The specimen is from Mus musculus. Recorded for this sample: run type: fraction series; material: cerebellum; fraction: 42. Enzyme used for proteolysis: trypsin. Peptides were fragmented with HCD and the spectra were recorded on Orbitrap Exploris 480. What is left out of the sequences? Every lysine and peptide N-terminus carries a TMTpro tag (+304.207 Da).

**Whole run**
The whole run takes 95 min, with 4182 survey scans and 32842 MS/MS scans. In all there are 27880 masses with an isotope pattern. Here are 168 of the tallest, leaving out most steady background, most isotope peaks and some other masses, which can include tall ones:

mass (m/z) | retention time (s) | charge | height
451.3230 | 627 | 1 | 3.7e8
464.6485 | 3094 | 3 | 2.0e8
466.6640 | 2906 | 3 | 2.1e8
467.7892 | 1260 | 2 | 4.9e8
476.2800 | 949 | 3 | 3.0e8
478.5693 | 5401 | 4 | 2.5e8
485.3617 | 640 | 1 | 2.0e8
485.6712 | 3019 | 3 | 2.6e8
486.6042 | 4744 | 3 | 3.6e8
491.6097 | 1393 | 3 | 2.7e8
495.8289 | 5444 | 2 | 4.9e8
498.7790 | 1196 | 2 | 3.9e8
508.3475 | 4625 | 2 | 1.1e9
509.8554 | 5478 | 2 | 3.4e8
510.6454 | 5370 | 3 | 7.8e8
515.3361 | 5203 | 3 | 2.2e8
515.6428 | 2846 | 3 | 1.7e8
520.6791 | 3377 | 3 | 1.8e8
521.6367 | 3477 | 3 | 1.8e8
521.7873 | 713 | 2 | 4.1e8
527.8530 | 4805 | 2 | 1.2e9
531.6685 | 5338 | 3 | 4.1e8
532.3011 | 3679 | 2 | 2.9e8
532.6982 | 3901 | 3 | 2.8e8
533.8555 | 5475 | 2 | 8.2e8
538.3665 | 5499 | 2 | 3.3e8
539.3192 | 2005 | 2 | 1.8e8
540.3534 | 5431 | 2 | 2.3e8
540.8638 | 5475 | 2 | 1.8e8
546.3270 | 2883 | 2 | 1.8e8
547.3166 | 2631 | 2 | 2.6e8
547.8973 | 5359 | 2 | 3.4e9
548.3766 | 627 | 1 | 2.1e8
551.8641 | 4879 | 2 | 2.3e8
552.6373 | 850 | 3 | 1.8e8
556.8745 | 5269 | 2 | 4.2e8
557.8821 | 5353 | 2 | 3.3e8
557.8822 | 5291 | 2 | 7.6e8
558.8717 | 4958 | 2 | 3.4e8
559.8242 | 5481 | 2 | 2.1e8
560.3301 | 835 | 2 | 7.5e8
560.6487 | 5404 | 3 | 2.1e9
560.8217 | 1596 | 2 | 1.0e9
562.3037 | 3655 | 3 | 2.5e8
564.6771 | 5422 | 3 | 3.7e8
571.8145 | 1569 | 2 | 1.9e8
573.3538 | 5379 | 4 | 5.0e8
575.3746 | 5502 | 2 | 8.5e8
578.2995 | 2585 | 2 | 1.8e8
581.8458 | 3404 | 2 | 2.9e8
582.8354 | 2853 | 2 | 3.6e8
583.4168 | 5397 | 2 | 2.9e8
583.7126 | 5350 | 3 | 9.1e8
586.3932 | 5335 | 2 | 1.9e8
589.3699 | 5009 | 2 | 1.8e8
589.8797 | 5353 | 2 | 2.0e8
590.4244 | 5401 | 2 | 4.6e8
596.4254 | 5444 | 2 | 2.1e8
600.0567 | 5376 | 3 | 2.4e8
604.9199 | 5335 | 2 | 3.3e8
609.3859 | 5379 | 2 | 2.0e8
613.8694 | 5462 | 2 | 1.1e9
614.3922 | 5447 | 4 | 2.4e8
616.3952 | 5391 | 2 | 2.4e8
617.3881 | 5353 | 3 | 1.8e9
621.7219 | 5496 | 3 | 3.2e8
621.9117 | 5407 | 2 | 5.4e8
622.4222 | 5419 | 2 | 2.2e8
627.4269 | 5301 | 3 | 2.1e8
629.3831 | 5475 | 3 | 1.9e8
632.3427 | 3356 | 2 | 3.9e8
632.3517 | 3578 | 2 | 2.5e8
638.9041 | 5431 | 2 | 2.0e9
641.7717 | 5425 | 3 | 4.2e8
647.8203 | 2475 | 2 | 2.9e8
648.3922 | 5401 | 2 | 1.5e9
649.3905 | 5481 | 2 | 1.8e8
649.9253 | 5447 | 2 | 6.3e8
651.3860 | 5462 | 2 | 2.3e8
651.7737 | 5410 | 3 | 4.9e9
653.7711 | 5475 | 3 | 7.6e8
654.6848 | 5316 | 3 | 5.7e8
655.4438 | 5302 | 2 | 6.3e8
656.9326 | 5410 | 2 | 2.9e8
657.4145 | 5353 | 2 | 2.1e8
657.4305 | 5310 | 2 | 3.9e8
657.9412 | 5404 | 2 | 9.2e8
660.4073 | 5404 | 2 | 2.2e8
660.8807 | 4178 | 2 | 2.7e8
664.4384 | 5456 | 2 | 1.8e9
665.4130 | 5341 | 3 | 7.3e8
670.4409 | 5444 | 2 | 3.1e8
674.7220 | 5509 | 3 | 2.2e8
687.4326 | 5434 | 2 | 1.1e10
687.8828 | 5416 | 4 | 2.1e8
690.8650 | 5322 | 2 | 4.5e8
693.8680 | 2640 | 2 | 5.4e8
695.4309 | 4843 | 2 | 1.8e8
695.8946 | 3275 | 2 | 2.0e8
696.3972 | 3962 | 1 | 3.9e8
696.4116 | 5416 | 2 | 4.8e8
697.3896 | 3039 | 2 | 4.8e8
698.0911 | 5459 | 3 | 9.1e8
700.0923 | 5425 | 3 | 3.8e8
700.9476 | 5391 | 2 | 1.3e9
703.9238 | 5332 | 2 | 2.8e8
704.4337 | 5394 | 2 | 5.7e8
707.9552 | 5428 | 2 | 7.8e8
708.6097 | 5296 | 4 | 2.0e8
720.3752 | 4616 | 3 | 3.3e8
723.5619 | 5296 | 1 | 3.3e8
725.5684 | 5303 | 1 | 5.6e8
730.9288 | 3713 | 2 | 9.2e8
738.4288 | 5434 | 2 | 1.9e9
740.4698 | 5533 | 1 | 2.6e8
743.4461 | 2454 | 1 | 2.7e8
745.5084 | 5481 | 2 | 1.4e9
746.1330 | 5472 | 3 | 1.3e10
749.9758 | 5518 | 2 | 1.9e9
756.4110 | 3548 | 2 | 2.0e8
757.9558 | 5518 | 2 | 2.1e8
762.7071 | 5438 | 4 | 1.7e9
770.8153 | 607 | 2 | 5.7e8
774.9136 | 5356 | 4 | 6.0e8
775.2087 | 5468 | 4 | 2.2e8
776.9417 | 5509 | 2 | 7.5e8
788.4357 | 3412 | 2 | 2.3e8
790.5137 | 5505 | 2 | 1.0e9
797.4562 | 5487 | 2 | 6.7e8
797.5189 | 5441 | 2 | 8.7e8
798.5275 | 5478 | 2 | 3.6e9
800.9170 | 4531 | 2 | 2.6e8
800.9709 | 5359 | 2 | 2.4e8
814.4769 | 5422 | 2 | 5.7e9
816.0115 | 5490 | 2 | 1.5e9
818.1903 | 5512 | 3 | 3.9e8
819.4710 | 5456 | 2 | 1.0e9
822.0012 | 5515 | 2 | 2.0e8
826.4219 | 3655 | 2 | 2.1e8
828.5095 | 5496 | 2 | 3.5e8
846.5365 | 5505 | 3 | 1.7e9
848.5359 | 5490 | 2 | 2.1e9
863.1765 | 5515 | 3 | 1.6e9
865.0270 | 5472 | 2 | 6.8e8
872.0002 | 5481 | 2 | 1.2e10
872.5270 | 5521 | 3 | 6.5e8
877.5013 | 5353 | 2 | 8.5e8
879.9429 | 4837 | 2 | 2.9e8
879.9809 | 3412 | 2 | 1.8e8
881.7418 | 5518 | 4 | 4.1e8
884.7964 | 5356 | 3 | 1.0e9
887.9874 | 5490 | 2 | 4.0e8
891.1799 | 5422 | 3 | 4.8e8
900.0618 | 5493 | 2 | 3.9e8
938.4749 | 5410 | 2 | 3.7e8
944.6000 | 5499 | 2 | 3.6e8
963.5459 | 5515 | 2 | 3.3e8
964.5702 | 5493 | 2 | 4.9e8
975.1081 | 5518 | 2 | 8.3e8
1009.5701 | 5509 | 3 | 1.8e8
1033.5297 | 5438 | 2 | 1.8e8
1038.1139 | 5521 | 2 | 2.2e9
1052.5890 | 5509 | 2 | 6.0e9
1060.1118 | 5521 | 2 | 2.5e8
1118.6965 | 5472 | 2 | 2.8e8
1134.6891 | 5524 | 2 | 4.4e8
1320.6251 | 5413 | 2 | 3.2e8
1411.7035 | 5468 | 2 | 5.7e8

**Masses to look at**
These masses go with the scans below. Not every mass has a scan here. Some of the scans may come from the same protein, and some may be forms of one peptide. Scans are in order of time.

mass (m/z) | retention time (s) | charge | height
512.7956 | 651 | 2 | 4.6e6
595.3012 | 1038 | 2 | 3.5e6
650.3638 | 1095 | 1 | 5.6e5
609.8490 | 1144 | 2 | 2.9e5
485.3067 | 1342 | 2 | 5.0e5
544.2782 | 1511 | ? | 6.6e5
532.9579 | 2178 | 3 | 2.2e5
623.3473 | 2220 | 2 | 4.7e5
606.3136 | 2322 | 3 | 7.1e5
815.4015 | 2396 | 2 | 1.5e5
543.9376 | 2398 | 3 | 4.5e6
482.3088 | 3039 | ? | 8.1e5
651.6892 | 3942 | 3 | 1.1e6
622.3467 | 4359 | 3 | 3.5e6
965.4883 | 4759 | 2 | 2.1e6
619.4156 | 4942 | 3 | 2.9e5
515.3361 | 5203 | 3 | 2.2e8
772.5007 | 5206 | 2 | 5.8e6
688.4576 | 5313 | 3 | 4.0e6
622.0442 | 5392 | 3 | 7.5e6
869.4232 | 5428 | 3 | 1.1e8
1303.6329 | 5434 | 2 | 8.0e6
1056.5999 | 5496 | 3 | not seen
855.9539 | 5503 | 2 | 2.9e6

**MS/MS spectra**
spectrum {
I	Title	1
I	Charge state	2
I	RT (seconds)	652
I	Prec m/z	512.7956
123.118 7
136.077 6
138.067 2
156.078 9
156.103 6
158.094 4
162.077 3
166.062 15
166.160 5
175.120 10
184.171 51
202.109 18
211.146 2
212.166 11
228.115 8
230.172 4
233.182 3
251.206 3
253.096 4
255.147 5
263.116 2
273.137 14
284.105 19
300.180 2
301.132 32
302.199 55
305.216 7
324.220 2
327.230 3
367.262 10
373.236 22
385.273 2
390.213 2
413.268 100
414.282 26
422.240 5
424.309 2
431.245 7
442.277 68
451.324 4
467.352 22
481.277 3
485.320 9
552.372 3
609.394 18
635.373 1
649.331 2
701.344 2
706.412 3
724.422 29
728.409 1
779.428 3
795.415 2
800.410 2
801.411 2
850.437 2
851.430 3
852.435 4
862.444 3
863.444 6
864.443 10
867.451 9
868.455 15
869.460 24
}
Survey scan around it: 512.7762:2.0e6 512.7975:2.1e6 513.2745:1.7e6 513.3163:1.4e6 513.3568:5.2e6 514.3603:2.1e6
Assignment: AGTTGSAR, good
From: Rabphilin-3A (Rph3a, P47708)
Peak assignments: y1-NH3 158.094, y1 175.120, intact tag 305.216, y4 390.213, b4 635.373, y7 649.331, b6 779.428

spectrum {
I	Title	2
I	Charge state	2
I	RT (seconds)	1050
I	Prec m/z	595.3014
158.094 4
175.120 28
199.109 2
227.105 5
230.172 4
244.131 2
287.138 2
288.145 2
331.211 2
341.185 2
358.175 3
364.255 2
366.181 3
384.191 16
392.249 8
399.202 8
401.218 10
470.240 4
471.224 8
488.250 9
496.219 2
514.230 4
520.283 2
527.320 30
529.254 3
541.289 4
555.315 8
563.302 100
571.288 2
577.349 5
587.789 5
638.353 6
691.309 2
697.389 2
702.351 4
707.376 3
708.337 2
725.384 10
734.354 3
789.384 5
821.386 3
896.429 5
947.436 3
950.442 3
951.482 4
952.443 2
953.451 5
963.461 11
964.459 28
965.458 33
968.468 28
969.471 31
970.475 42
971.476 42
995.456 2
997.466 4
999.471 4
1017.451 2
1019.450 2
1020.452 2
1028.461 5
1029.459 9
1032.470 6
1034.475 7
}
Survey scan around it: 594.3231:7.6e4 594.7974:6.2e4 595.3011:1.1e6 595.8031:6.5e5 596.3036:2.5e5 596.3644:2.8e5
Assignment: SYM(+15.99)SPER, firm
From: Dual specificity mitogen-activated protein kinase kinase 1 (Map2k1, P31938) (or a close relative)
Peak assignments: y1-NH3 158.094, y1 175.120, y2-NH3 287.138, a1 364.255, y3-NH3 384.191, b1 392.249, y3 401.218, y4-H2O 470.240, y4-NH3 471.224, y4 488.250, a2 527.320, b2 555.315, prec-CH4SO²⁺ 563.302, y5-CH4SO 571.288, b3-CH4SO 638.353, b3 702.351, b4-CH4SO 725.384, y6-CH4SO 734.354, b4 789.384, b6-CH4SO 951.482, b6-H2O 997.466

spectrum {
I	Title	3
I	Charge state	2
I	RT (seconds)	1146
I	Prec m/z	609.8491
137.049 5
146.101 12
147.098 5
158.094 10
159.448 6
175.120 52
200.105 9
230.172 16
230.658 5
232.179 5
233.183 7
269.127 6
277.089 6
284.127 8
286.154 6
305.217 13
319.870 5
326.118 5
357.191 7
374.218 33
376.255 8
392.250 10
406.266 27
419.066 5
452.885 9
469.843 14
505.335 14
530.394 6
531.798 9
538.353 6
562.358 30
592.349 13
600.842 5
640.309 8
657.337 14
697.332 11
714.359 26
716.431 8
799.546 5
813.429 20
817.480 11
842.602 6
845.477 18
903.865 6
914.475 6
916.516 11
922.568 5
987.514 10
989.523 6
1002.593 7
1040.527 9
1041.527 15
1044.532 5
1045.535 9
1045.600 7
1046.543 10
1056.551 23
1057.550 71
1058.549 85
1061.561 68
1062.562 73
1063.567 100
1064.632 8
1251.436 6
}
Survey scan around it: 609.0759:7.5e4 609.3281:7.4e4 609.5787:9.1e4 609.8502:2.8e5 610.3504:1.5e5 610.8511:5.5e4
Assignment: TVGPGEAQR, firm
From: Succinate dehydrogenase assembly factor 3, mitochondrial (Sdhaf3, Q8BQU3)
Peak assignments: y1-NH3 158.094, y1 175.120, int(PGE) 284.127, y2-NH3 286.154, intact tag 305.217, y3-NH3 357.191, y3 374.218, b1 406.266, b2 505.335, b3 562.358, prec-H2O²⁺ 600.842, y6-NH3 640.309, y6 657.337, y7-NH3 697.332, y7 714.359, b5 716.431, y8 813.429, a6 817.480, b6 845.477, b7 916.516

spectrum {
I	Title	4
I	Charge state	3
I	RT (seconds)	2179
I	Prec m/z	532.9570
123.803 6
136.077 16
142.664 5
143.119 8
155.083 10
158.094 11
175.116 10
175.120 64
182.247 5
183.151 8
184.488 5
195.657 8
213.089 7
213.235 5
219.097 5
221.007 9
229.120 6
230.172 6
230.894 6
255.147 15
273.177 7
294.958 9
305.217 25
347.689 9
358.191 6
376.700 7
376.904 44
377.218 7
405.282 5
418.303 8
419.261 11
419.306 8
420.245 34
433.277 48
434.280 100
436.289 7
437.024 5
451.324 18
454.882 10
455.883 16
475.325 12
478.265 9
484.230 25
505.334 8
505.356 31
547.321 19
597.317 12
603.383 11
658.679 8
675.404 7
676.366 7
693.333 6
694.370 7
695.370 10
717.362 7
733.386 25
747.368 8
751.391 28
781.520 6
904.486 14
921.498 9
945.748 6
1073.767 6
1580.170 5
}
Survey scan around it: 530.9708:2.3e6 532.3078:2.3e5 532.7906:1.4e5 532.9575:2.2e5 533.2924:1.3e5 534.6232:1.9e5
Assignment: NQEGLGPIGHDR, firm
From: Isoform 2 of Dedicator of cytokinesis protein 9 (Dock9, Q8BIK4-2) (or a close relative)
Peak assignments: y1-NH3 158.094, y1 175.120, intact tag 305.217, y6²⁺ 347.689, b1 419.261, y4 484.230, b2 547.321, y5 597.317, b3 676.366, y6 694.370, b4 733.386, y7 751.391, y9 921.498

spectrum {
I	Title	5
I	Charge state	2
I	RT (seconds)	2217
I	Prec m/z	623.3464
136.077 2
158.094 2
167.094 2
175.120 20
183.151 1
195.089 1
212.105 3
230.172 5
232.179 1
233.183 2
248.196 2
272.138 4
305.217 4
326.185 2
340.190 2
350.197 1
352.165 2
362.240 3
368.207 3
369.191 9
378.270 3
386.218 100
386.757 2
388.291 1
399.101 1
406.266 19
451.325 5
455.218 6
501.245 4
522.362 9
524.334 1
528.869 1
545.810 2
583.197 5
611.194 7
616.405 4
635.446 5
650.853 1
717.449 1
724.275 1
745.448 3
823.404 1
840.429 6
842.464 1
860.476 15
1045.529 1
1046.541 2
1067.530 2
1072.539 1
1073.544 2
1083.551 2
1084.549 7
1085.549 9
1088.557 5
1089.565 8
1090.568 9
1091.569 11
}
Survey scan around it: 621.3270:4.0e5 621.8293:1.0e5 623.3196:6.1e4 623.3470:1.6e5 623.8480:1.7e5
Assignment: TPLEDPNR, firm
From: Phosphorylase b kinase regulatory subunit beta (Phkb, Q7TSH2)
Peak assignments: y1-NH3 158.094, y1 175.120, int(PN) 212.105, y2-NH3 272.138, intact tag 305.217, int(PLE) 340.190, y3-H2O 368.207, y3-NH3 369.191, a1 378.270, y3 386.218, b1 406.266, int(PLED) 455.218, y4 501.245, b3 616.405, a4 717.449, b4 745.448, y7-NH3 823.404, y7 840.429, b5-H2O 842.464, b5 860.476

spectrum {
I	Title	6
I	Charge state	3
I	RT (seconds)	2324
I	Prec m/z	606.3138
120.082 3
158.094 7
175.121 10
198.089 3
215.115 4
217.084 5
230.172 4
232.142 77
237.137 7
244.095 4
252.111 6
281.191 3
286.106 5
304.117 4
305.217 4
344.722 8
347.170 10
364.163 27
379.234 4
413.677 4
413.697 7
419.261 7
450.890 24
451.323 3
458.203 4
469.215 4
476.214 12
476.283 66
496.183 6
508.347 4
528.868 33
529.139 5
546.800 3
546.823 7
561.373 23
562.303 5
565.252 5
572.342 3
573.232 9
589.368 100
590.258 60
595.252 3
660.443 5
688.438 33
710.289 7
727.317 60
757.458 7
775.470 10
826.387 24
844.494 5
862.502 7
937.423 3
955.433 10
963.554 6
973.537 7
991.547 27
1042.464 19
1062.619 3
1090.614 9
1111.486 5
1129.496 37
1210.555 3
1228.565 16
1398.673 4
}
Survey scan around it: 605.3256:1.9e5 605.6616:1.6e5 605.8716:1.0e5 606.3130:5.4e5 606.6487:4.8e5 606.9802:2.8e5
Assignment: NGLVSSEVHNEDGR, firm
From: Transmembrane protein 106B (Tmem106b, Q80X71)
Peak assignments: y1-NH3 158.094, y1 175.121, y2-NH3 215.115, int(SE) 217.084, y2 232.142, int(VH) 237.137, int(NE) 244.095, int(HN) 252.111, int(SSE-H2O) 286.106, int(SSE) 304.117, intact tag 305.217, y3 347.170, y6²⁺ 364.163, y7²⁺ 413.697, b1 419.261, y4-H2O 458.203, y8-H2O²⁺ 469.215, y4 476.214, b2 476.283, int(HNED) 496.183, a3 561.373, y10²⁺ 565.252, b3-NH3 572.342, y5-NH3 573.232, b3 589.368, y5 590.258, a4 660.443, b4 688.438, y6-NH3 710.289, y6 727.317, b5-H2O 757.458, b5 775.470, y7 826.387, b6-H2O 844.494, b6 862.502, y8-H2O 937.423, y8 955.433, a7 963.554, b7-H2O 973.537, b7 991.547, y9 1042.464, a8 1062.619, b8 1090.614, y10-H2O 1111.486, y10 1129.496, y11-H2O 1210.555, y11 1228.565, y13 1398.673

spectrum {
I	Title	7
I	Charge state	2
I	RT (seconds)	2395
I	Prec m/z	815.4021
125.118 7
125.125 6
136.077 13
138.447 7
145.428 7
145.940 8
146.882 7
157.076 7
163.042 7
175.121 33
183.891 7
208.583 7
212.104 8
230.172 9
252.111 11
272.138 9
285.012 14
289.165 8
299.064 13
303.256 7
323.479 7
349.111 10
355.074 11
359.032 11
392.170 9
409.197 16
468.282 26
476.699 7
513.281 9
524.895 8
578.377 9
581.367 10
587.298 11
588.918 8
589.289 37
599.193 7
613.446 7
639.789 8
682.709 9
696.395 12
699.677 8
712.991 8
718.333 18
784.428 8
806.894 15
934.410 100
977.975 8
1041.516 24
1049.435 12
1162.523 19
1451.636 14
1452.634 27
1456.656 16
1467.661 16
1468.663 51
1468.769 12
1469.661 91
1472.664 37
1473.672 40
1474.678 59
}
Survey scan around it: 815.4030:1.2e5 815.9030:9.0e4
Assignment: YLDSEEYHNR, firm
From: Small ribosomal subunit protein mS40 (Mrps18b, Q99N84)
Peak assignments: imm(Y) 136.077, y1 175.121, y2-NH3 272.138, y2 289.165, y3-NH3 409.197, b1 468.282, b2 581.367, y4 589.289, b3 696.395, y5 718.333, prec-NH3²⁺ 806.894, y7 934.410, b6 1041.516, y8 1049.435, y9 1162.523

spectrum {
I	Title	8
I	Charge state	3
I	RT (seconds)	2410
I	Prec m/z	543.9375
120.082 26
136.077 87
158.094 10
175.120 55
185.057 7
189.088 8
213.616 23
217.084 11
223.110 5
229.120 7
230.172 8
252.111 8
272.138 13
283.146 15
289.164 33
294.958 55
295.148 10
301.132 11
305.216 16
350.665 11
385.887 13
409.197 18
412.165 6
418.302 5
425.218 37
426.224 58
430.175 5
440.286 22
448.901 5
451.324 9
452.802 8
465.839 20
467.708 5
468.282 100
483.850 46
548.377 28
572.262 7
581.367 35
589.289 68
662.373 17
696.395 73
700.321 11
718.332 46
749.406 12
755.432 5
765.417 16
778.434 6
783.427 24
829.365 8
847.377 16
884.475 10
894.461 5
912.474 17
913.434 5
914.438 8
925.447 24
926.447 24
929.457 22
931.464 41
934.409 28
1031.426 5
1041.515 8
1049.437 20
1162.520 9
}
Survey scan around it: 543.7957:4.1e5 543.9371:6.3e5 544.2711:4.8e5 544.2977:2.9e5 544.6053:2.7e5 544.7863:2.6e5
Same neutral mass as scan 7, in a different charge state and at about the same time. Recurring here: that scan's b6, y1, y2, y4, y5, y7, y8 and y9.
Assignment: YLDSEEYHNR, firm
From: Small ribosomal subunit protein mS40 (Mrps18b, Q99N84)
Peak assignments: imm(Y) 136.077, y1-NH3 158.094, y1 175.120, int(SE-CO) 189.088, y3²⁺ 213.616, int(SE) 217.084, int(LD) 229.120, int(HN) 252.111, y2-NH3 272.138, y2 289.164, y4²⁺ 295.148, int(YH) 301.132, intact tag 305.216, y5-H2O²⁺ 350.665, y3-NH3 409.197, int(EYH-H2O) 412.165, y3 426.224, int(EYH) 430.175, a1 440.286, y7²⁺ 467.708, b1 468.282, y4-NH3 572.262, b2 581.367, y4 589.289, b3 696.395, y5-H2O 700.321, y5 718.332, a4 755.432, b4-H2O 765.417, b4 783.427, y6-H2O 829.365, y6 847.377, a5 884.475, b5-H2O 894.461, b5 912.474, y7 934.409, y8-H2O 1031.426, b6 1041.515, y8 1049.437, y9 1162.520

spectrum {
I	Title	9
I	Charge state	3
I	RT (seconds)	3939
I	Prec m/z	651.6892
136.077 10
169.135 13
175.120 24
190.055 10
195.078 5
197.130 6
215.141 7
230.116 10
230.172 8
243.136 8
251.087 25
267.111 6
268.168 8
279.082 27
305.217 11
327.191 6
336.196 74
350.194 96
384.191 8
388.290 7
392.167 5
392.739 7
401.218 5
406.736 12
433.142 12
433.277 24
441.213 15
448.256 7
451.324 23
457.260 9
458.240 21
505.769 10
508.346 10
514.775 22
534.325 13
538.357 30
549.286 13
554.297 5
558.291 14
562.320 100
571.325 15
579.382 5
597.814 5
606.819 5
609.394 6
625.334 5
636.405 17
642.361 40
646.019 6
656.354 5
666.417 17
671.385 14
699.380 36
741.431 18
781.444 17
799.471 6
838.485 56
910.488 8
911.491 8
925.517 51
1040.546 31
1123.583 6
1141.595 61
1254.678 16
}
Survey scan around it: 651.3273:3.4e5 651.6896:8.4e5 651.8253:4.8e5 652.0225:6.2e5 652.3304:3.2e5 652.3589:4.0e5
Assignment: QEHLTDSPVALGPER, firm
From: DENN domain-containing protein 5B (Dennd5b, A2RSQ0)
Peak assignments: int(PV-CO) 169.135, y1 175.120, int(PV) 197.130, int(LT) 215.141, int(EH) 267.111, int(PVA) 268.168, intact tag 305.217, b3²⁺ 350.194, y3-NH3 384.191, y3 401.218, b4²⁺ 406.736, b1 433.277, y4-NH3 441.213, b5-H2O²⁺ 448.256, b5²⁺ 457.260, y4 458.240, b6-H2O²⁺ 505.769, b6²⁺ 514.775, a2 534.325, b7-H2O²⁺ 549.286, y5-NH3 554.297, b7²⁺ 558.291, b2 562.320, y5 571.325, b8-H2O²⁺ 597.814, b8²⁺ 606.819, y6-NH3 625.334, y6 642.361, prec-NH3³⁺ 646.019, b9²⁺ 656.354, a3 671.385, b3 699.380, y7 741.431, y8 838.485, y9 925.517, y10 1040.546, y11-H2O 1123.583, y11 1141.595, y12 1254.678

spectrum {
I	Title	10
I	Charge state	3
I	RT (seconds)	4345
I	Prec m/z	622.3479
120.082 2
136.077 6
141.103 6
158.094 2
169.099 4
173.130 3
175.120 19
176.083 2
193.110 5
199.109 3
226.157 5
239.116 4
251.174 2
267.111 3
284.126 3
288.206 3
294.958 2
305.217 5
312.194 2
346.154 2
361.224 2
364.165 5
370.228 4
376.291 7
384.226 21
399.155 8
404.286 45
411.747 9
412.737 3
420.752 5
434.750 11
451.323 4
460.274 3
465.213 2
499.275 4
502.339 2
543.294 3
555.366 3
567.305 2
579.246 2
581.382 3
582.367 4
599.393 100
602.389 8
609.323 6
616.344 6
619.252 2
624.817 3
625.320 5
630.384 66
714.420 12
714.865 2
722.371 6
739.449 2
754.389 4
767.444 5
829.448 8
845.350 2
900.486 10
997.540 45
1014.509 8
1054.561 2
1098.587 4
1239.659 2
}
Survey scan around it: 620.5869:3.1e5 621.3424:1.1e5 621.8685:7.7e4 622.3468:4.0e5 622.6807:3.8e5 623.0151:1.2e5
Assignment: VPEHTPADDPTLLR, firm
From: Translation initiation factor eIF2B subunit delta (Eif2b4, Q61749)
Peak assignments: int(PA-CO) 141.103, y1-NH3 158.094, int(PA) 169.099, y1 175.120, int(TP) 199.109, int(HT) 239.116, int(EH) 267.111, int(PAD) 284.126, y2 288.206, intact tag 305.217, int(PTL) 312.194, int(PEH-H2O) 346.154, int(PEH) 364.165, a1 376.291, b4²⁺ 384.226, int(PADD) 399.155, b1 404.286, b5²⁺ 434.750, int(PEHT) 465.213, y9²⁺ 499.275, y4 502.339, b8-H2O²⁺ 567.305, y5-H2O 581.382, y5-NH3 582.367, y5 599.393, a3 602.389, y11-H2O²⁺ 609.323, prec-H2O³⁺ 616.344, b9-H2O²⁺ 624.817, b9-H2O²⁺ isotope 625.320, b3 630.384, y6 714.420, y13-H2O²⁺ 722.371, a4 739.449, b4 767.444, y7 829.448, y8 900.486, y9 997.540, y10 1098.587

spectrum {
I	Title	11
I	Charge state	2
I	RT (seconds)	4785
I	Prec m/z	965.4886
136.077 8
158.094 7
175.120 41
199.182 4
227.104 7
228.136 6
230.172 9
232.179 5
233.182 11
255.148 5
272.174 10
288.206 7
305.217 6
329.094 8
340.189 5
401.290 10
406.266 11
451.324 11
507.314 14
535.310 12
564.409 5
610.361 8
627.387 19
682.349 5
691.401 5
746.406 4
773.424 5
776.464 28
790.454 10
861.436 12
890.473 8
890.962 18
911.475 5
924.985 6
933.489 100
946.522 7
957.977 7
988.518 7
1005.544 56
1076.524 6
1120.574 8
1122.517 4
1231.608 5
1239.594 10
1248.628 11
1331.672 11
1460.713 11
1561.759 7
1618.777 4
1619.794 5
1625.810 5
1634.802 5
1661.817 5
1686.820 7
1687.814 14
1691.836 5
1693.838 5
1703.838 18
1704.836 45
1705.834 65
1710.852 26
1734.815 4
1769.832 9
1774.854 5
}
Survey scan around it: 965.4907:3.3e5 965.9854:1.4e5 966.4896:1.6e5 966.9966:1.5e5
Assignment: TEM(+15.99)QDNTYPEILR, firm
From: ATP-dependent RNA helicase DHX15 (Dhx15, O35286)
Peak assignments: imm(Y) 136.077, y1-NH3 158.094, y1 175.120, y2 288.206, intact tag 305.217, int(PEI) 340.189, y3 401.290, b1 406.266, a2 507.314, b2 535.310, y5-NH3 610.361, y5 627.387, b3 682.349, b4-CH4SO 746.406, y6-NH3 773.424, y6 790.454, b5-CH4SO 861.436, prec-CH4SO²⁺ 933.489, y8-NH3 988.518, y8 1005.544, b7-CH4SO 1076.524, y9 1120.574, b7-H2O 1122.517, y10-NH3 1231.608, b8-CH4SO 1239.594, y10 1248.628, y11-CH4SO 1331.672, y12-CH4SO 1460.713

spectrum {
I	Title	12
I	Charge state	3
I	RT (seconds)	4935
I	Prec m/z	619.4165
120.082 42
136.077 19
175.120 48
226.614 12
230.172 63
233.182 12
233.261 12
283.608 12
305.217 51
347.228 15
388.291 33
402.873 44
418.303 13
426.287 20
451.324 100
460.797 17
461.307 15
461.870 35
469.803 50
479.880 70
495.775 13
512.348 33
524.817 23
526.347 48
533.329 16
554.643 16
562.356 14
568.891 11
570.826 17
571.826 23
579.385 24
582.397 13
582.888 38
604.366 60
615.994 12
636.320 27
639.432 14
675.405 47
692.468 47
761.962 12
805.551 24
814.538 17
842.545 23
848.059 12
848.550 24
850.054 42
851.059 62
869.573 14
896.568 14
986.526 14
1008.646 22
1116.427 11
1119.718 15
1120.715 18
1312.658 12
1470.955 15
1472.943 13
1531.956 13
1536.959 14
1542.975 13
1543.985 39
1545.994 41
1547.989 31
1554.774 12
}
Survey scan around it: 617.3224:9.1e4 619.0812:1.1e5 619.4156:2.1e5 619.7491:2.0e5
Assignment: KNSILLQK, firm
From: Potassium/sodium hyperpolarization-activated cyclic nucleotide-gated channel 1 (Hcn1, O88704)
Peak assignments: intact tag 305.217, b2²⁺ 426.287, y1 451.324, b3-H2O²⁺ 460.797, b3²⁺ 469.803, b4²⁺ 526.347, y2-NH3 562.356, y2 579.385, b5²⁺ 582.888, b6²⁺ 639.432, y3 692.468, y4 805.551, y7 1119.718, y7 isotope 1120.715

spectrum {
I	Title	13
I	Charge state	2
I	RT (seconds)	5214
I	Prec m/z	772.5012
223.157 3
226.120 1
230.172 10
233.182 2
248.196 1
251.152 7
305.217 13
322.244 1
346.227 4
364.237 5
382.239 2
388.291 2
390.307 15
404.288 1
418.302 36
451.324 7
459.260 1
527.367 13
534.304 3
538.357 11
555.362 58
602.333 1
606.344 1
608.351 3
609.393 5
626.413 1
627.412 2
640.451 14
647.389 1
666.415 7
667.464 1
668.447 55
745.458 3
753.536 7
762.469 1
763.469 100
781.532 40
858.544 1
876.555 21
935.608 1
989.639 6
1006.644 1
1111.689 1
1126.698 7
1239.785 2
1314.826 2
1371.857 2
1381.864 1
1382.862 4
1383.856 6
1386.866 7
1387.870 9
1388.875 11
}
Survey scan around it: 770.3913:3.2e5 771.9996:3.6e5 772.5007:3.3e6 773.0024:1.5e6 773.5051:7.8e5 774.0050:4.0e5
Assignment: LHLLPGASK, firm
From: Rabphilin-3A (Rph3a, P47708) (or a close relative)
Peak assignments: int(HL-CO) 223.157, int(PGA) 226.120, int(HL) 251.152, intact tag 305.217, int(HLL) 364.237, y5²⁺ 382.239, a1 390.307, b1 418.302, y1 451.324, a2 527.367, y2 538.357, b2 555.362, y3 609.393, a3 640.451, y4 666.415, b3 668.447, y5-H2O 745.458, a4 753.536, y5 763.469, b4 781.532, y6-H2O 858.544, y6 876.555, b6 935.608, y7 989.639, b7 1006.644, y8 1126.698

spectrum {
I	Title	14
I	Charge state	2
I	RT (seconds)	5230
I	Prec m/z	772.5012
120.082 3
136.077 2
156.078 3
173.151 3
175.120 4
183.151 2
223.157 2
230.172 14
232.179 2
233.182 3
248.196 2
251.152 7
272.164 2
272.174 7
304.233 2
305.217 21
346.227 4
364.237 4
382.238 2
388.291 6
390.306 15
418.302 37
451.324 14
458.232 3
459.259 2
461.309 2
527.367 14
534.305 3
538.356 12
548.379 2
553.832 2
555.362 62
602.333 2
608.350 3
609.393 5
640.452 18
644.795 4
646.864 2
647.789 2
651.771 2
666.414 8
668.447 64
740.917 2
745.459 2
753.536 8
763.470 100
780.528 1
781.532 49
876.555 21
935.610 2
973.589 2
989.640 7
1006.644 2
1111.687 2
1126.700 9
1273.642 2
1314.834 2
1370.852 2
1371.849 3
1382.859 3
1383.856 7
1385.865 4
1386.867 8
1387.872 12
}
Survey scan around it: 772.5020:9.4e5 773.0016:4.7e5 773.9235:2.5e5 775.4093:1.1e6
Same precursor as scan 13 and at about the same time. Shared peaks include that scan's y2, y3, y4, y5, y5²⁺, y6, y7 and y8.
Assignment: LHLLPGASK, firm
From: Rabphilin-3A (Rph3a, P47708) (or a close relative)
Peak assignments: int(HL-CO) 223.157, int(HL) 251.152, intact tag 305.217, int(HLL) 364.237, y5²⁺ 382.238, a1 390.306, b1 418.302, y1 451.324, a2 527.367, y2 538.356, b2 555.362, y3 609.393, a3 640.452, y4 666.414, b3 668.447, y5-H2O 745.459, a4 753.536, y5 763.470, b4 781.532, y6 876.555, b6 935.610, y7 989.640, b7 1006.644, y8 1126.700

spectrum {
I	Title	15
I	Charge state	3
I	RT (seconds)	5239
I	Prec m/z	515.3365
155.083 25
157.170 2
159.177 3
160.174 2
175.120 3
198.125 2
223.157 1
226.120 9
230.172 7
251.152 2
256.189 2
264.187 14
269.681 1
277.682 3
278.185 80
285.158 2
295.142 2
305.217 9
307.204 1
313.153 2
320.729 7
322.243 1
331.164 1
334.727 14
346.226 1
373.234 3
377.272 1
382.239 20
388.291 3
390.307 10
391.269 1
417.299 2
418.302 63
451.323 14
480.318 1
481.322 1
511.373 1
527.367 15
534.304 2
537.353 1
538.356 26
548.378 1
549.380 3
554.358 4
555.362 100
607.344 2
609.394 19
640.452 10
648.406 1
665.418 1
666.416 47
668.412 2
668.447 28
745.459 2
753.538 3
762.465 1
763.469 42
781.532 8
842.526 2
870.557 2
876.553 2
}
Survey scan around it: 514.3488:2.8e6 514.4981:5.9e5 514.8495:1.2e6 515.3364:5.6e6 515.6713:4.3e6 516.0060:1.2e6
Same neutral mass as scan 13, at another charge and at about the same time. Recurring here: scan 13's b4, y1, y2, y3, y4, y5, y5²⁺ and y6.
Assignment: LHLLPGASK, firm
From: Rabphilin-3A (Rph3a, P47708) (or a close relative)
Peak assignments: int(PG) 155.083, int(HL-CO) 223.157, int(PGA) 226.120, int(HL) 251.152, y2²⁺ 269.681, b2²⁺ 278.185, intact tag 305.217, int(PGAS) 313.153, b3²⁺ 334.727, y5-H2O²⁺ 373.234, y5²⁺ 382.239, a1 390.307, b4²⁺ 391.269, b1 418.302, y1 451.323, a2 527.367, b2-H2O 537.353, y2 538.356, b2 555.362, y3 609.394, a3 640.452, y4-H2O 648.406, y4 666.416, b3 668.447, y5-H2O 745.459, a4 753.538, y5 763.469, b4 781.532, y6 876.553

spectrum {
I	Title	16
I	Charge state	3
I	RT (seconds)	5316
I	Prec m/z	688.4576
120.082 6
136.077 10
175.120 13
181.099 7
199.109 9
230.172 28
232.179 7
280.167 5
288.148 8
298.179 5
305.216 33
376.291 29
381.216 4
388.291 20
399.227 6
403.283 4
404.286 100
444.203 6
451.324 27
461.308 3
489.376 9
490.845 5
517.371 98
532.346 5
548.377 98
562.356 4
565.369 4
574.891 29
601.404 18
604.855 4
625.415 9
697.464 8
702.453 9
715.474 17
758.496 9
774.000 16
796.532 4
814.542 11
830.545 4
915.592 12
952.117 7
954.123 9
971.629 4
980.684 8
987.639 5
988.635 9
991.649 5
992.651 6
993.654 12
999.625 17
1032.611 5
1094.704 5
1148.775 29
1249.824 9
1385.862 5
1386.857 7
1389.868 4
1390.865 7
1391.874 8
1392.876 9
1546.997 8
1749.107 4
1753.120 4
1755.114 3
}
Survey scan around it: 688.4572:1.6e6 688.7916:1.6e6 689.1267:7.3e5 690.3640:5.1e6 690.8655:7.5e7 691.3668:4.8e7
Assignment: VIPTVTPAKPK, firm
From: Zinc finger protein 318 (Znf318, Q99PP2)
Peak assignments: int(PT-H2O) 181.099, int(PT) 199.109, int(PTV-H2O) 280.167, int(PTV) 298.179, intact tag 305.216, a1 376.291, int(PTVT) 399.227, b1 404.286, y1 451.324, a2 489.376, y3²⁺ 490.845, b2 517.371, y2 548.377, y5²⁺ 574.891, int(PAK) 601.404, y6²⁺ 625.415, b4-H2O 697.464, int(TPAK) 702.453, b4 715.474, b9²⁺ 758.496, y9²⁺ 774.000, b5-H2O 796.532, b5 814.542, y10²⁺ 830.545, b6 915.592, y3 980.684, y5 1148.775, y6 1249.824, y9 1546.997

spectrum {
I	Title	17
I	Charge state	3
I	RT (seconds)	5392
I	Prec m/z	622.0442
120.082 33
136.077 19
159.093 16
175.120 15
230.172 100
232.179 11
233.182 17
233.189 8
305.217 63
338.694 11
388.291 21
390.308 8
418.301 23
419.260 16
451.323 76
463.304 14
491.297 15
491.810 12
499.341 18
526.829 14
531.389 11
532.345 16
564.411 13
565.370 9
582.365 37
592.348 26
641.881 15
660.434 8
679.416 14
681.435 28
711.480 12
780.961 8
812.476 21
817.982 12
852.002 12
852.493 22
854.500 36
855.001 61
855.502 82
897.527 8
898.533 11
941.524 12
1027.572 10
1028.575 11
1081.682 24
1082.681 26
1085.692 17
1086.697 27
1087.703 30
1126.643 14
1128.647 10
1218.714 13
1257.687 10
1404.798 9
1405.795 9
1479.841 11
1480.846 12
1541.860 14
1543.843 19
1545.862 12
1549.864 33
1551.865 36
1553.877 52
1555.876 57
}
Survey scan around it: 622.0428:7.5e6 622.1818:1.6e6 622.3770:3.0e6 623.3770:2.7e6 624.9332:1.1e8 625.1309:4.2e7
Assignment: WKEMVMK, firm
From: Inorganic pyrophosphatase 2, mitochondrial (Ppa2, Q91VM9)
Peak assignments: imm(W) 159.093, intact tag 305.217, y1 451.323, a1 463.304, b1 491.297, b3²⁺ 526.829, y2 582.365, b4²⁺ 592.348, b5²⁺ 641.881, y3 681.435, y4 812.476, y5 941.524

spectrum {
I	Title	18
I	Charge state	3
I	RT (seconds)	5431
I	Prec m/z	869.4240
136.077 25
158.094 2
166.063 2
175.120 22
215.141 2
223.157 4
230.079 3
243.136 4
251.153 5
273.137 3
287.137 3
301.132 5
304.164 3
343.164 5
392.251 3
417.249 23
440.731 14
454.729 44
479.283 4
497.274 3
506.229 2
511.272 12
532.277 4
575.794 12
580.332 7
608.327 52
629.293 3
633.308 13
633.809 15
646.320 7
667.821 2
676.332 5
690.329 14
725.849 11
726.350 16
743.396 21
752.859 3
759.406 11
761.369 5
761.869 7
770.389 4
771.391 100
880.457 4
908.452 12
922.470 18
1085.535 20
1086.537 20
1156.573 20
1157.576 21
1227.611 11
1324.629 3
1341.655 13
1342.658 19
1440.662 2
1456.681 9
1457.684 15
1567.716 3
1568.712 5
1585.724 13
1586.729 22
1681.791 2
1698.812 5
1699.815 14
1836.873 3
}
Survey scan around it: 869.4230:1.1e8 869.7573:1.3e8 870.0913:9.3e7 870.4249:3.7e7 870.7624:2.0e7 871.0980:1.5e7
Assignment: SSEYHLEDNAAYYLNDLER, firm
From: Guanine nucleotide-binding protein G(z) subunit alpha (Gnaz, O70443)
Peak assignments: imm(Y) 136.077, y1-NH3 158.094, y1 175.120, int(LE-CO) 215.141, int(HL-CO) 223.157, int(DN) 230.079, int(LE) 243.136, int(HL) 251.153, int(YH-CO) 273.137, y2-NH3 287.137, int(YH) 301.132, y2 304.164, int(LND) 343.164, b1 392.251, y3 417.249, b5²⁺ 454.729, b2 479.283, int(YLND) 506.229, b6²⁺ 511.272, y4 532.277, b7²⁺ 575.794, a3 580.332, b3 608.327, y5-NH3 629.293, b8²⁺ 633.308, b8²⁺ isotope 633.809, y5 646.320, b9²⁺ 690.329, b10²⁺ 725.849, b10²⁺ isotope 726.350, a4 743.396, b11-NH3²⁺ 752.859, y6 759.406, b11²⁺ 761.369, b11²⁺ isotope 761.869, b4 771.391, a5 880.457, b5 908.452, y7 922.470, y8 1085.535, y8 isotope 1086.537, y9 1156.573, y9 isotope 1157.576, y10 1227.611, y11-NH3 1324.629, y11 1341.655, y11 isotope 1342.658, y12 1456.681, y12 isotope 1457.684, y13-H2O 1567.716, y13-NH3 1568.712, y13 1585.724, y13 isotope 1586.729, y14-NH3 1681.791, y14 1698.812

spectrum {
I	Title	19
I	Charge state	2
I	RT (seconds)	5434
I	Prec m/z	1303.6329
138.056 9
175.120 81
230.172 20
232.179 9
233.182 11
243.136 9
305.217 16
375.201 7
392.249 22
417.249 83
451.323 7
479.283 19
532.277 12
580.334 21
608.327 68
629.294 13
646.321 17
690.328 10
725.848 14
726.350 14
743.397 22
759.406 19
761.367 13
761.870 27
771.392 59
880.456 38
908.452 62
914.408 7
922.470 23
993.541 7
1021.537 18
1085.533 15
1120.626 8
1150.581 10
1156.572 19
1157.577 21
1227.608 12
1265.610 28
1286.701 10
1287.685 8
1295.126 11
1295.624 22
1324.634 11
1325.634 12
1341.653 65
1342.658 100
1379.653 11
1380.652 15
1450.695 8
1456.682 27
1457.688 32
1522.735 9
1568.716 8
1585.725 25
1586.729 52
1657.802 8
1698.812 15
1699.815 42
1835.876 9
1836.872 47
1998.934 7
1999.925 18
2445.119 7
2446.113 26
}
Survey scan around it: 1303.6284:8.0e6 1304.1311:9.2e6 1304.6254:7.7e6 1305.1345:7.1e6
Same neutral mass as scan 18, in a different charge state and at about the same time. Shared peaks include that scan's y7, y8, y9, y10, y11, y12, y13 and y14.
Assignment: SSEYHLEDNAAYYLNDLER, firm
From: Guanine nucleotide-binding protein G(z) subunit alpha (Gnaz, O70443)
Peak assignments: y1 175.120, int(LE) 243.136, intact tag 305.217, b1 392.249, y3 417.249, b2 479.283, y4 532.277, a3 580.334, b3 608.327, y5-NH3 629.294, y5 646.321, b9²⁺ 690.328, b10²⁺ 725.848, b10²⁺ isotope 726.350, a4 743.397, y6 759.406, b11²⁺ 761.367, b4 771.392, a5 880.456, b5 908.452, y7 922.470, a6 993.541, b6 1021.537, y8 1085.533, b7 1150.581, y9 1156.572, y9 isotope 1157.577, y10 1227.608, b8 1265.610, prec-NH3²⁺ 1295.126, prec-NH3²⁺ isotope 1295.624, y11-NH3 1324.634, y11-NH3 isotope 1325.634, y11 1341.653, y11 isotope 1342.658, b9 1379.653, b9 isotope 1380.652, b10 1450.695, y12 1456.682, y12 isotope 1457.688, y13 1585.725, y14 1698.812, y15 1835.876, y16 1998.934

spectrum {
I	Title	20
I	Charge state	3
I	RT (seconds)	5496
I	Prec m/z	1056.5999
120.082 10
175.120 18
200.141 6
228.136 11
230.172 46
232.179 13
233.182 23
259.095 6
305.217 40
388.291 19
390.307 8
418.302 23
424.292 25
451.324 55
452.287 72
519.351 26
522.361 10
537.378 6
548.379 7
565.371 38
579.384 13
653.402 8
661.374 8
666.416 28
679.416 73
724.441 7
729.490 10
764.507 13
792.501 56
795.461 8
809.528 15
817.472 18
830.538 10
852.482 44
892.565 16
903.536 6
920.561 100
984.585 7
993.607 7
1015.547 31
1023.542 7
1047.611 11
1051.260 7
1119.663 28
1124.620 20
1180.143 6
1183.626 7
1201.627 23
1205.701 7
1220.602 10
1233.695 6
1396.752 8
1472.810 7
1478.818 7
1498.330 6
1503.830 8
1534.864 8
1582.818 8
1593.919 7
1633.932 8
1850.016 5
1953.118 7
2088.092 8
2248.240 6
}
Assignment: FINLQPSTLTDKWYGESQK, firm
From: Outer mitochondrial transmembrane helix translocase (Atad1, Q9D5T0)
Peak assignments: imm(F) 120.082, int(IN-CO) 200.141, int(IN) 228.136, intact tag 305.217, a1 424.292, y1 451.324, b1 452.287, a2 537.378, b2 565.371, y2 579.384, y3 666.416, b3 679.416, a4 764.507, b4 792.501, y4 795.461, y8²⁺ 817.472, y5 852.482, a5 892.565, b5-NH3 903.536, b5 920.561, y6 1015.547, y14²⁺ 1124.620, y15-NH3²⁺ 1180.143, y7-H2O 1183.626, y7 1201.627, b8 1205.701, b11 1534.864, y8 1633.932, y10 1850.016, y14 2248.240

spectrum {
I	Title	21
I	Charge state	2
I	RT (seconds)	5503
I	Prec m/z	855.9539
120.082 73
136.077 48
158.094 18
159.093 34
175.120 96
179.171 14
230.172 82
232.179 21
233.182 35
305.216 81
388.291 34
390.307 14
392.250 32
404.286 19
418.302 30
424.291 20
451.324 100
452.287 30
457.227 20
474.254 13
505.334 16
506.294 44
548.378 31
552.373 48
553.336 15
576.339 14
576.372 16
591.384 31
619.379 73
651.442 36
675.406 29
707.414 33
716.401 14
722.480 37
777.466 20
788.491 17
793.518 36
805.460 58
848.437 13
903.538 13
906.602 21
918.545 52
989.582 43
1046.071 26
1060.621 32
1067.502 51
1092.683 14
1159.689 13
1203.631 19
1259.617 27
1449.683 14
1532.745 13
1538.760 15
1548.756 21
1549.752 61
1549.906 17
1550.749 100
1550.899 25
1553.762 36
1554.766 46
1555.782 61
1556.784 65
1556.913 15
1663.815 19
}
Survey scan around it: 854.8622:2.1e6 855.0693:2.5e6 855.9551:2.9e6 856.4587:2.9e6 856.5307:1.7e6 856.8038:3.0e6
Assignment: FTYFSSLSPMAR, firm
From: Uncharacterized protein C1orf198 homolog (Q8C3W1)
Peak assignments: imm(F) 120.082, imm(Y) 136.077, y1-NH3 158.094, y1 175.120, intact tag 305.216, a1 424.291, b1 452.287, y4-NH3 457.227, y4 474.254, b2 553.336, b3 716.401, y8 848.437, y11 1259.617
Likely interfering peptide: SNIWLAAVTK/2 at m/z 856.03, with y1 451.324, b2 506.294, y2 552.373, b3 619.379, y3 651.442, y4 722.480, y5 793.518, b4 805.460, y6 906.602, b5 918.545, b6 989.582, b7 1060.621, y7 1092.683, b8 1159.689

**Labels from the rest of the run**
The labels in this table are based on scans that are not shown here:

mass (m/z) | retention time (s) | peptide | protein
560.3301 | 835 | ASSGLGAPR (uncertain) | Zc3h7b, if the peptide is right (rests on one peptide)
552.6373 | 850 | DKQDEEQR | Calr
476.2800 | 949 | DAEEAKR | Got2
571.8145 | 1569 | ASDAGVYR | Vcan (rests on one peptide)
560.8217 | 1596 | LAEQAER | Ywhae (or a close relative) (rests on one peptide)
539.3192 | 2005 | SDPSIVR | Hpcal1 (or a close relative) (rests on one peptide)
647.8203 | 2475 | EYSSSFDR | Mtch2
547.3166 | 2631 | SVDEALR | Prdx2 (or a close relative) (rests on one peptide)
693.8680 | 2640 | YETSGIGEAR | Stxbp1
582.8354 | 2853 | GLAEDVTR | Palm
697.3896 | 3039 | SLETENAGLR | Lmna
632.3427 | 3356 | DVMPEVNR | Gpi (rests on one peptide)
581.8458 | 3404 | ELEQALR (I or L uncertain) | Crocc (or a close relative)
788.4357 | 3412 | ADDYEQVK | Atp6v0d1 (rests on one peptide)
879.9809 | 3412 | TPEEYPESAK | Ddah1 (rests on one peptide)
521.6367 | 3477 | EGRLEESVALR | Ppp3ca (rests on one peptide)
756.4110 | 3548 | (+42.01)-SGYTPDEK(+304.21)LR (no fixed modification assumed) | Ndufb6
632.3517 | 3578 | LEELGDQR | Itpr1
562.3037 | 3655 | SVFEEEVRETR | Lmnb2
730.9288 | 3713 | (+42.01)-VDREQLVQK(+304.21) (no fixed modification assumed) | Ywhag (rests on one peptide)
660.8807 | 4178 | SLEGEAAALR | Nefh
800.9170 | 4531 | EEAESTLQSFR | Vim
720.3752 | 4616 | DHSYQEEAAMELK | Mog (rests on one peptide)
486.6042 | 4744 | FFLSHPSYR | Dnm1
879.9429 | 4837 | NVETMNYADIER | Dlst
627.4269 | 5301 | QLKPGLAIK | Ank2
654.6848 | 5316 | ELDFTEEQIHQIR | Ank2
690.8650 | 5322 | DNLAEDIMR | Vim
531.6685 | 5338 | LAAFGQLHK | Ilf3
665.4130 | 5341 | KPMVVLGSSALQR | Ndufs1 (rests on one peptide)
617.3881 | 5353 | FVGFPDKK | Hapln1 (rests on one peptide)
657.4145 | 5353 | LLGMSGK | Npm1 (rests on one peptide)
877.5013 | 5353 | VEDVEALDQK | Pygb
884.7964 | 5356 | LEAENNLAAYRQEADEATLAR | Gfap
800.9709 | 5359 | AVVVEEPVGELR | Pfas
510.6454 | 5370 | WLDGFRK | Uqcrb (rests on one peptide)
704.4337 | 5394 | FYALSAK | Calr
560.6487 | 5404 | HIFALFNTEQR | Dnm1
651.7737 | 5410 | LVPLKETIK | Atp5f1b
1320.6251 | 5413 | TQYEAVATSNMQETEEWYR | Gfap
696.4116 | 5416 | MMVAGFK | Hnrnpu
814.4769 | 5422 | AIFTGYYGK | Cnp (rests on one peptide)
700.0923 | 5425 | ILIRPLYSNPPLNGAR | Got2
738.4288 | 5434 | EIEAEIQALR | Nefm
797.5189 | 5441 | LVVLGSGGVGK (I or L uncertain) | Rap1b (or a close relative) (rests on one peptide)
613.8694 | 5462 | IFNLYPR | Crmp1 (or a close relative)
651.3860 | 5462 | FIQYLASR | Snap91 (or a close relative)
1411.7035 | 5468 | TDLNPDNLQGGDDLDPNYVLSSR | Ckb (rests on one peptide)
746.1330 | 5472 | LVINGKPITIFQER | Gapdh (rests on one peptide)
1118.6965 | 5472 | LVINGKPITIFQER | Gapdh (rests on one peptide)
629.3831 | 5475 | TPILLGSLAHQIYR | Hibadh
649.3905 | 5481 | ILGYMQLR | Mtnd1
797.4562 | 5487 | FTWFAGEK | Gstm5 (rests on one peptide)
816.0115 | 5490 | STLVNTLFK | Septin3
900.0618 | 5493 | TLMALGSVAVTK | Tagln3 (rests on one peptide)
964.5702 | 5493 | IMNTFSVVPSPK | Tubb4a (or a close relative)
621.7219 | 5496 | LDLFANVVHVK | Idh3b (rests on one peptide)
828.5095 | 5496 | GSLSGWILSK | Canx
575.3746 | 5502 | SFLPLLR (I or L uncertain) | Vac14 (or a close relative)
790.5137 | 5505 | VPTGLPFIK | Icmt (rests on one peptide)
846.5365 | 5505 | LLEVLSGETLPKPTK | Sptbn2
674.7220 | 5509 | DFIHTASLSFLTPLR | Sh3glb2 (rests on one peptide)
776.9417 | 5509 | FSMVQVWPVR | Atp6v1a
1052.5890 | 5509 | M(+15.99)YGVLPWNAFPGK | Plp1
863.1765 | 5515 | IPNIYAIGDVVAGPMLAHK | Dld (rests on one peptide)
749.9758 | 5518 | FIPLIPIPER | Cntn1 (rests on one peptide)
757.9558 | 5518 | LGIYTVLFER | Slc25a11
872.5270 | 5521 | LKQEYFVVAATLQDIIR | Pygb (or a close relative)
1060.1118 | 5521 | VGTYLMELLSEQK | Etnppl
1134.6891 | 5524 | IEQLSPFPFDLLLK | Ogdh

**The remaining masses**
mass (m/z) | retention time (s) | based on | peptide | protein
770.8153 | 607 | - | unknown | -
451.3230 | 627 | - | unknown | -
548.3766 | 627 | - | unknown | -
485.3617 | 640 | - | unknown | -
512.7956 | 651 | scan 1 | AGTTGSAR | Rph3a
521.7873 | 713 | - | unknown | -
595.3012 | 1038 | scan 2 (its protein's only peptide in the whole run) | SYM(+15.99)SPER | Map2k1 (or a close relative) (rests on one peptide)
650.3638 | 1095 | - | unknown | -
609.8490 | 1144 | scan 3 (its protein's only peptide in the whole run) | TVGPGEAQR | Sdhaf3 (rests on one peptide)
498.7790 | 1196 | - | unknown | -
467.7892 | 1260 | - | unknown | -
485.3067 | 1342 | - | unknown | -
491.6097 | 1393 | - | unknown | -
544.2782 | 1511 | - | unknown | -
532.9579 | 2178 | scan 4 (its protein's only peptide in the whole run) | NQEGLGPIGHDR | Dock9 (or a close relative) (rests on one peptide)
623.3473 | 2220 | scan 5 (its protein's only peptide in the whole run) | TPLEDPNR | Phkb (rests on one peptide)
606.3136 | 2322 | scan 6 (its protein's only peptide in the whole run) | NGLVSSEVHNEDGR | Tmem106b (rests on one peptide)
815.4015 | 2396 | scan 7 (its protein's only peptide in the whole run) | YLDSEEYHNR | Mrps18b (rests on one peptide)
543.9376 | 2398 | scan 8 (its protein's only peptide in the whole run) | YLDSEEYHNR | Mrps18b (rests on one peptide)
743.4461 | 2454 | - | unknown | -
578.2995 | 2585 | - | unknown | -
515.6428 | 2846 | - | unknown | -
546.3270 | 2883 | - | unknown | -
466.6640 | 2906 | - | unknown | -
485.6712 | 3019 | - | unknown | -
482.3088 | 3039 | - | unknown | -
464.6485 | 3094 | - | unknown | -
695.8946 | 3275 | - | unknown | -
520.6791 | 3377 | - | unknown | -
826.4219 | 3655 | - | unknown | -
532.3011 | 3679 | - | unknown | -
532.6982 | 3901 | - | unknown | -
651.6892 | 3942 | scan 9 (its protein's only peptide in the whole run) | QEHLTDSPVALGPER | Dennd5b (rests on one peptide)
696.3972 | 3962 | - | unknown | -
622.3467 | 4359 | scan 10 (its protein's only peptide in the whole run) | VPEHTPADDPTLLR | Eif2b4 (rests on one peptide)
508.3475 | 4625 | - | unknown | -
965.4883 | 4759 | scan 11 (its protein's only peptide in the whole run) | TEM(+15.99)QDNTYPEILR | Dhx15 (rests on one peptide)
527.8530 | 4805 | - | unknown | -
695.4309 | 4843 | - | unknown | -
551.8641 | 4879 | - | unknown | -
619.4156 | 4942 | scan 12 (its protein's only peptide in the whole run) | KNSILLQK | Hcn1 (rests on one peptide)
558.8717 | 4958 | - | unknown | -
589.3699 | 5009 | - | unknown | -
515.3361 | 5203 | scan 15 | LHLLPGASK | Rph3a (or a close relative)
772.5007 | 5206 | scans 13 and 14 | LHLLPGASK | Rph3a (or a close relative)
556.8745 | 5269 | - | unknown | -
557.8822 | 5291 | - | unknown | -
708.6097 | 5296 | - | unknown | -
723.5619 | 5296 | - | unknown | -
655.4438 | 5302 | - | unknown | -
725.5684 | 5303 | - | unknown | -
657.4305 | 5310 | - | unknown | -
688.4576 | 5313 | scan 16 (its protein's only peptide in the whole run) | VIPTVTPAKPK | Znf318 (rests on one peptide)
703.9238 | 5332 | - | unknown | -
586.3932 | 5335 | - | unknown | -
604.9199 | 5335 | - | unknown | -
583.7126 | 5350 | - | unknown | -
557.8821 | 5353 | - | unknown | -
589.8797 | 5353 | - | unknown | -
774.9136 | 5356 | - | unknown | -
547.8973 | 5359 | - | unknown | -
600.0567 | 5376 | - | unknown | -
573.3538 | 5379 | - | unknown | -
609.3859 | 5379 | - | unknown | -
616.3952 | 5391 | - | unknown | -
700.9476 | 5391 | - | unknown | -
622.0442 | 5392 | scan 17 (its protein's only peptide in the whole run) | WKEMVMK | Ppa2 (rests on one peptide)
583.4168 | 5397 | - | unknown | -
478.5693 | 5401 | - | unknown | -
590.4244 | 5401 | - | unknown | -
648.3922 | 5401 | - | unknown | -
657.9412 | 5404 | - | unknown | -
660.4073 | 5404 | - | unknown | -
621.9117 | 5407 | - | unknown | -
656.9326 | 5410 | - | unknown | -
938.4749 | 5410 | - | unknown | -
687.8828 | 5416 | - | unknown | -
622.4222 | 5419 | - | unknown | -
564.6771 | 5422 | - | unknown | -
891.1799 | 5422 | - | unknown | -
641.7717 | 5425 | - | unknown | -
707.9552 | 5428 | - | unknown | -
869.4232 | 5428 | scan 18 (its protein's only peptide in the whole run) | SSEYHLEDNAAYYLNDLER | Gnaz (rests on one peptide)
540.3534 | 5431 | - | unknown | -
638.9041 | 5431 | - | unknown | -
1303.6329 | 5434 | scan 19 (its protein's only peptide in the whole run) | SSEYHLEDNAAYYLNDLER | Gnaz (rests on one peptide)
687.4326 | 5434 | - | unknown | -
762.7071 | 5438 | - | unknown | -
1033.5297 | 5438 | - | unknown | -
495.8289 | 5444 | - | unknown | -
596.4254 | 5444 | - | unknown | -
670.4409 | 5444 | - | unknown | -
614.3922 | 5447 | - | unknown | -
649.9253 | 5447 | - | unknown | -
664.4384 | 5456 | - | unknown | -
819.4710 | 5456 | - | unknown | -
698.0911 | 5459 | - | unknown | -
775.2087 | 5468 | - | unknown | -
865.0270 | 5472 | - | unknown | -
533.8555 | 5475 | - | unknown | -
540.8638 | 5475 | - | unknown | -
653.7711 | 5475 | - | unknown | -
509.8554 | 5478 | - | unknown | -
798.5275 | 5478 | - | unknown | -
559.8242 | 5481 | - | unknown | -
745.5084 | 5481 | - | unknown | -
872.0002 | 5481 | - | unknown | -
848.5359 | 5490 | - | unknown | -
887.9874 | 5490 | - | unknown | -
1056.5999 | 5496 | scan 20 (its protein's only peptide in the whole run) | FINLQPSTLTDKWYGESQK | Atad1 (rests on one peptide)
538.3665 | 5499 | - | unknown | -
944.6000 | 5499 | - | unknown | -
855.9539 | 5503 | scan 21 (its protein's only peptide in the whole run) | FTYFSSLSPMAR | Uncharacterized protein C1orf198 homolog (Q8C3W1) (rests on one peptide)
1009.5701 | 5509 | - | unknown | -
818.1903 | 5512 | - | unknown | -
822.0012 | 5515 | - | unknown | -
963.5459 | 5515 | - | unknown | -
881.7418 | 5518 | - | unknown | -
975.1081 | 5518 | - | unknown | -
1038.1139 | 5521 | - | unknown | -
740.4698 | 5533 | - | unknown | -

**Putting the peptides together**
- Scans 1, 13, 14 and 15: 2 peptides of Rabphilin-3A (Rph3a, P47708). These scans cover residues 421-429 and 512-519 of its 681 residues. 1 of the peptides could also come from a close relative.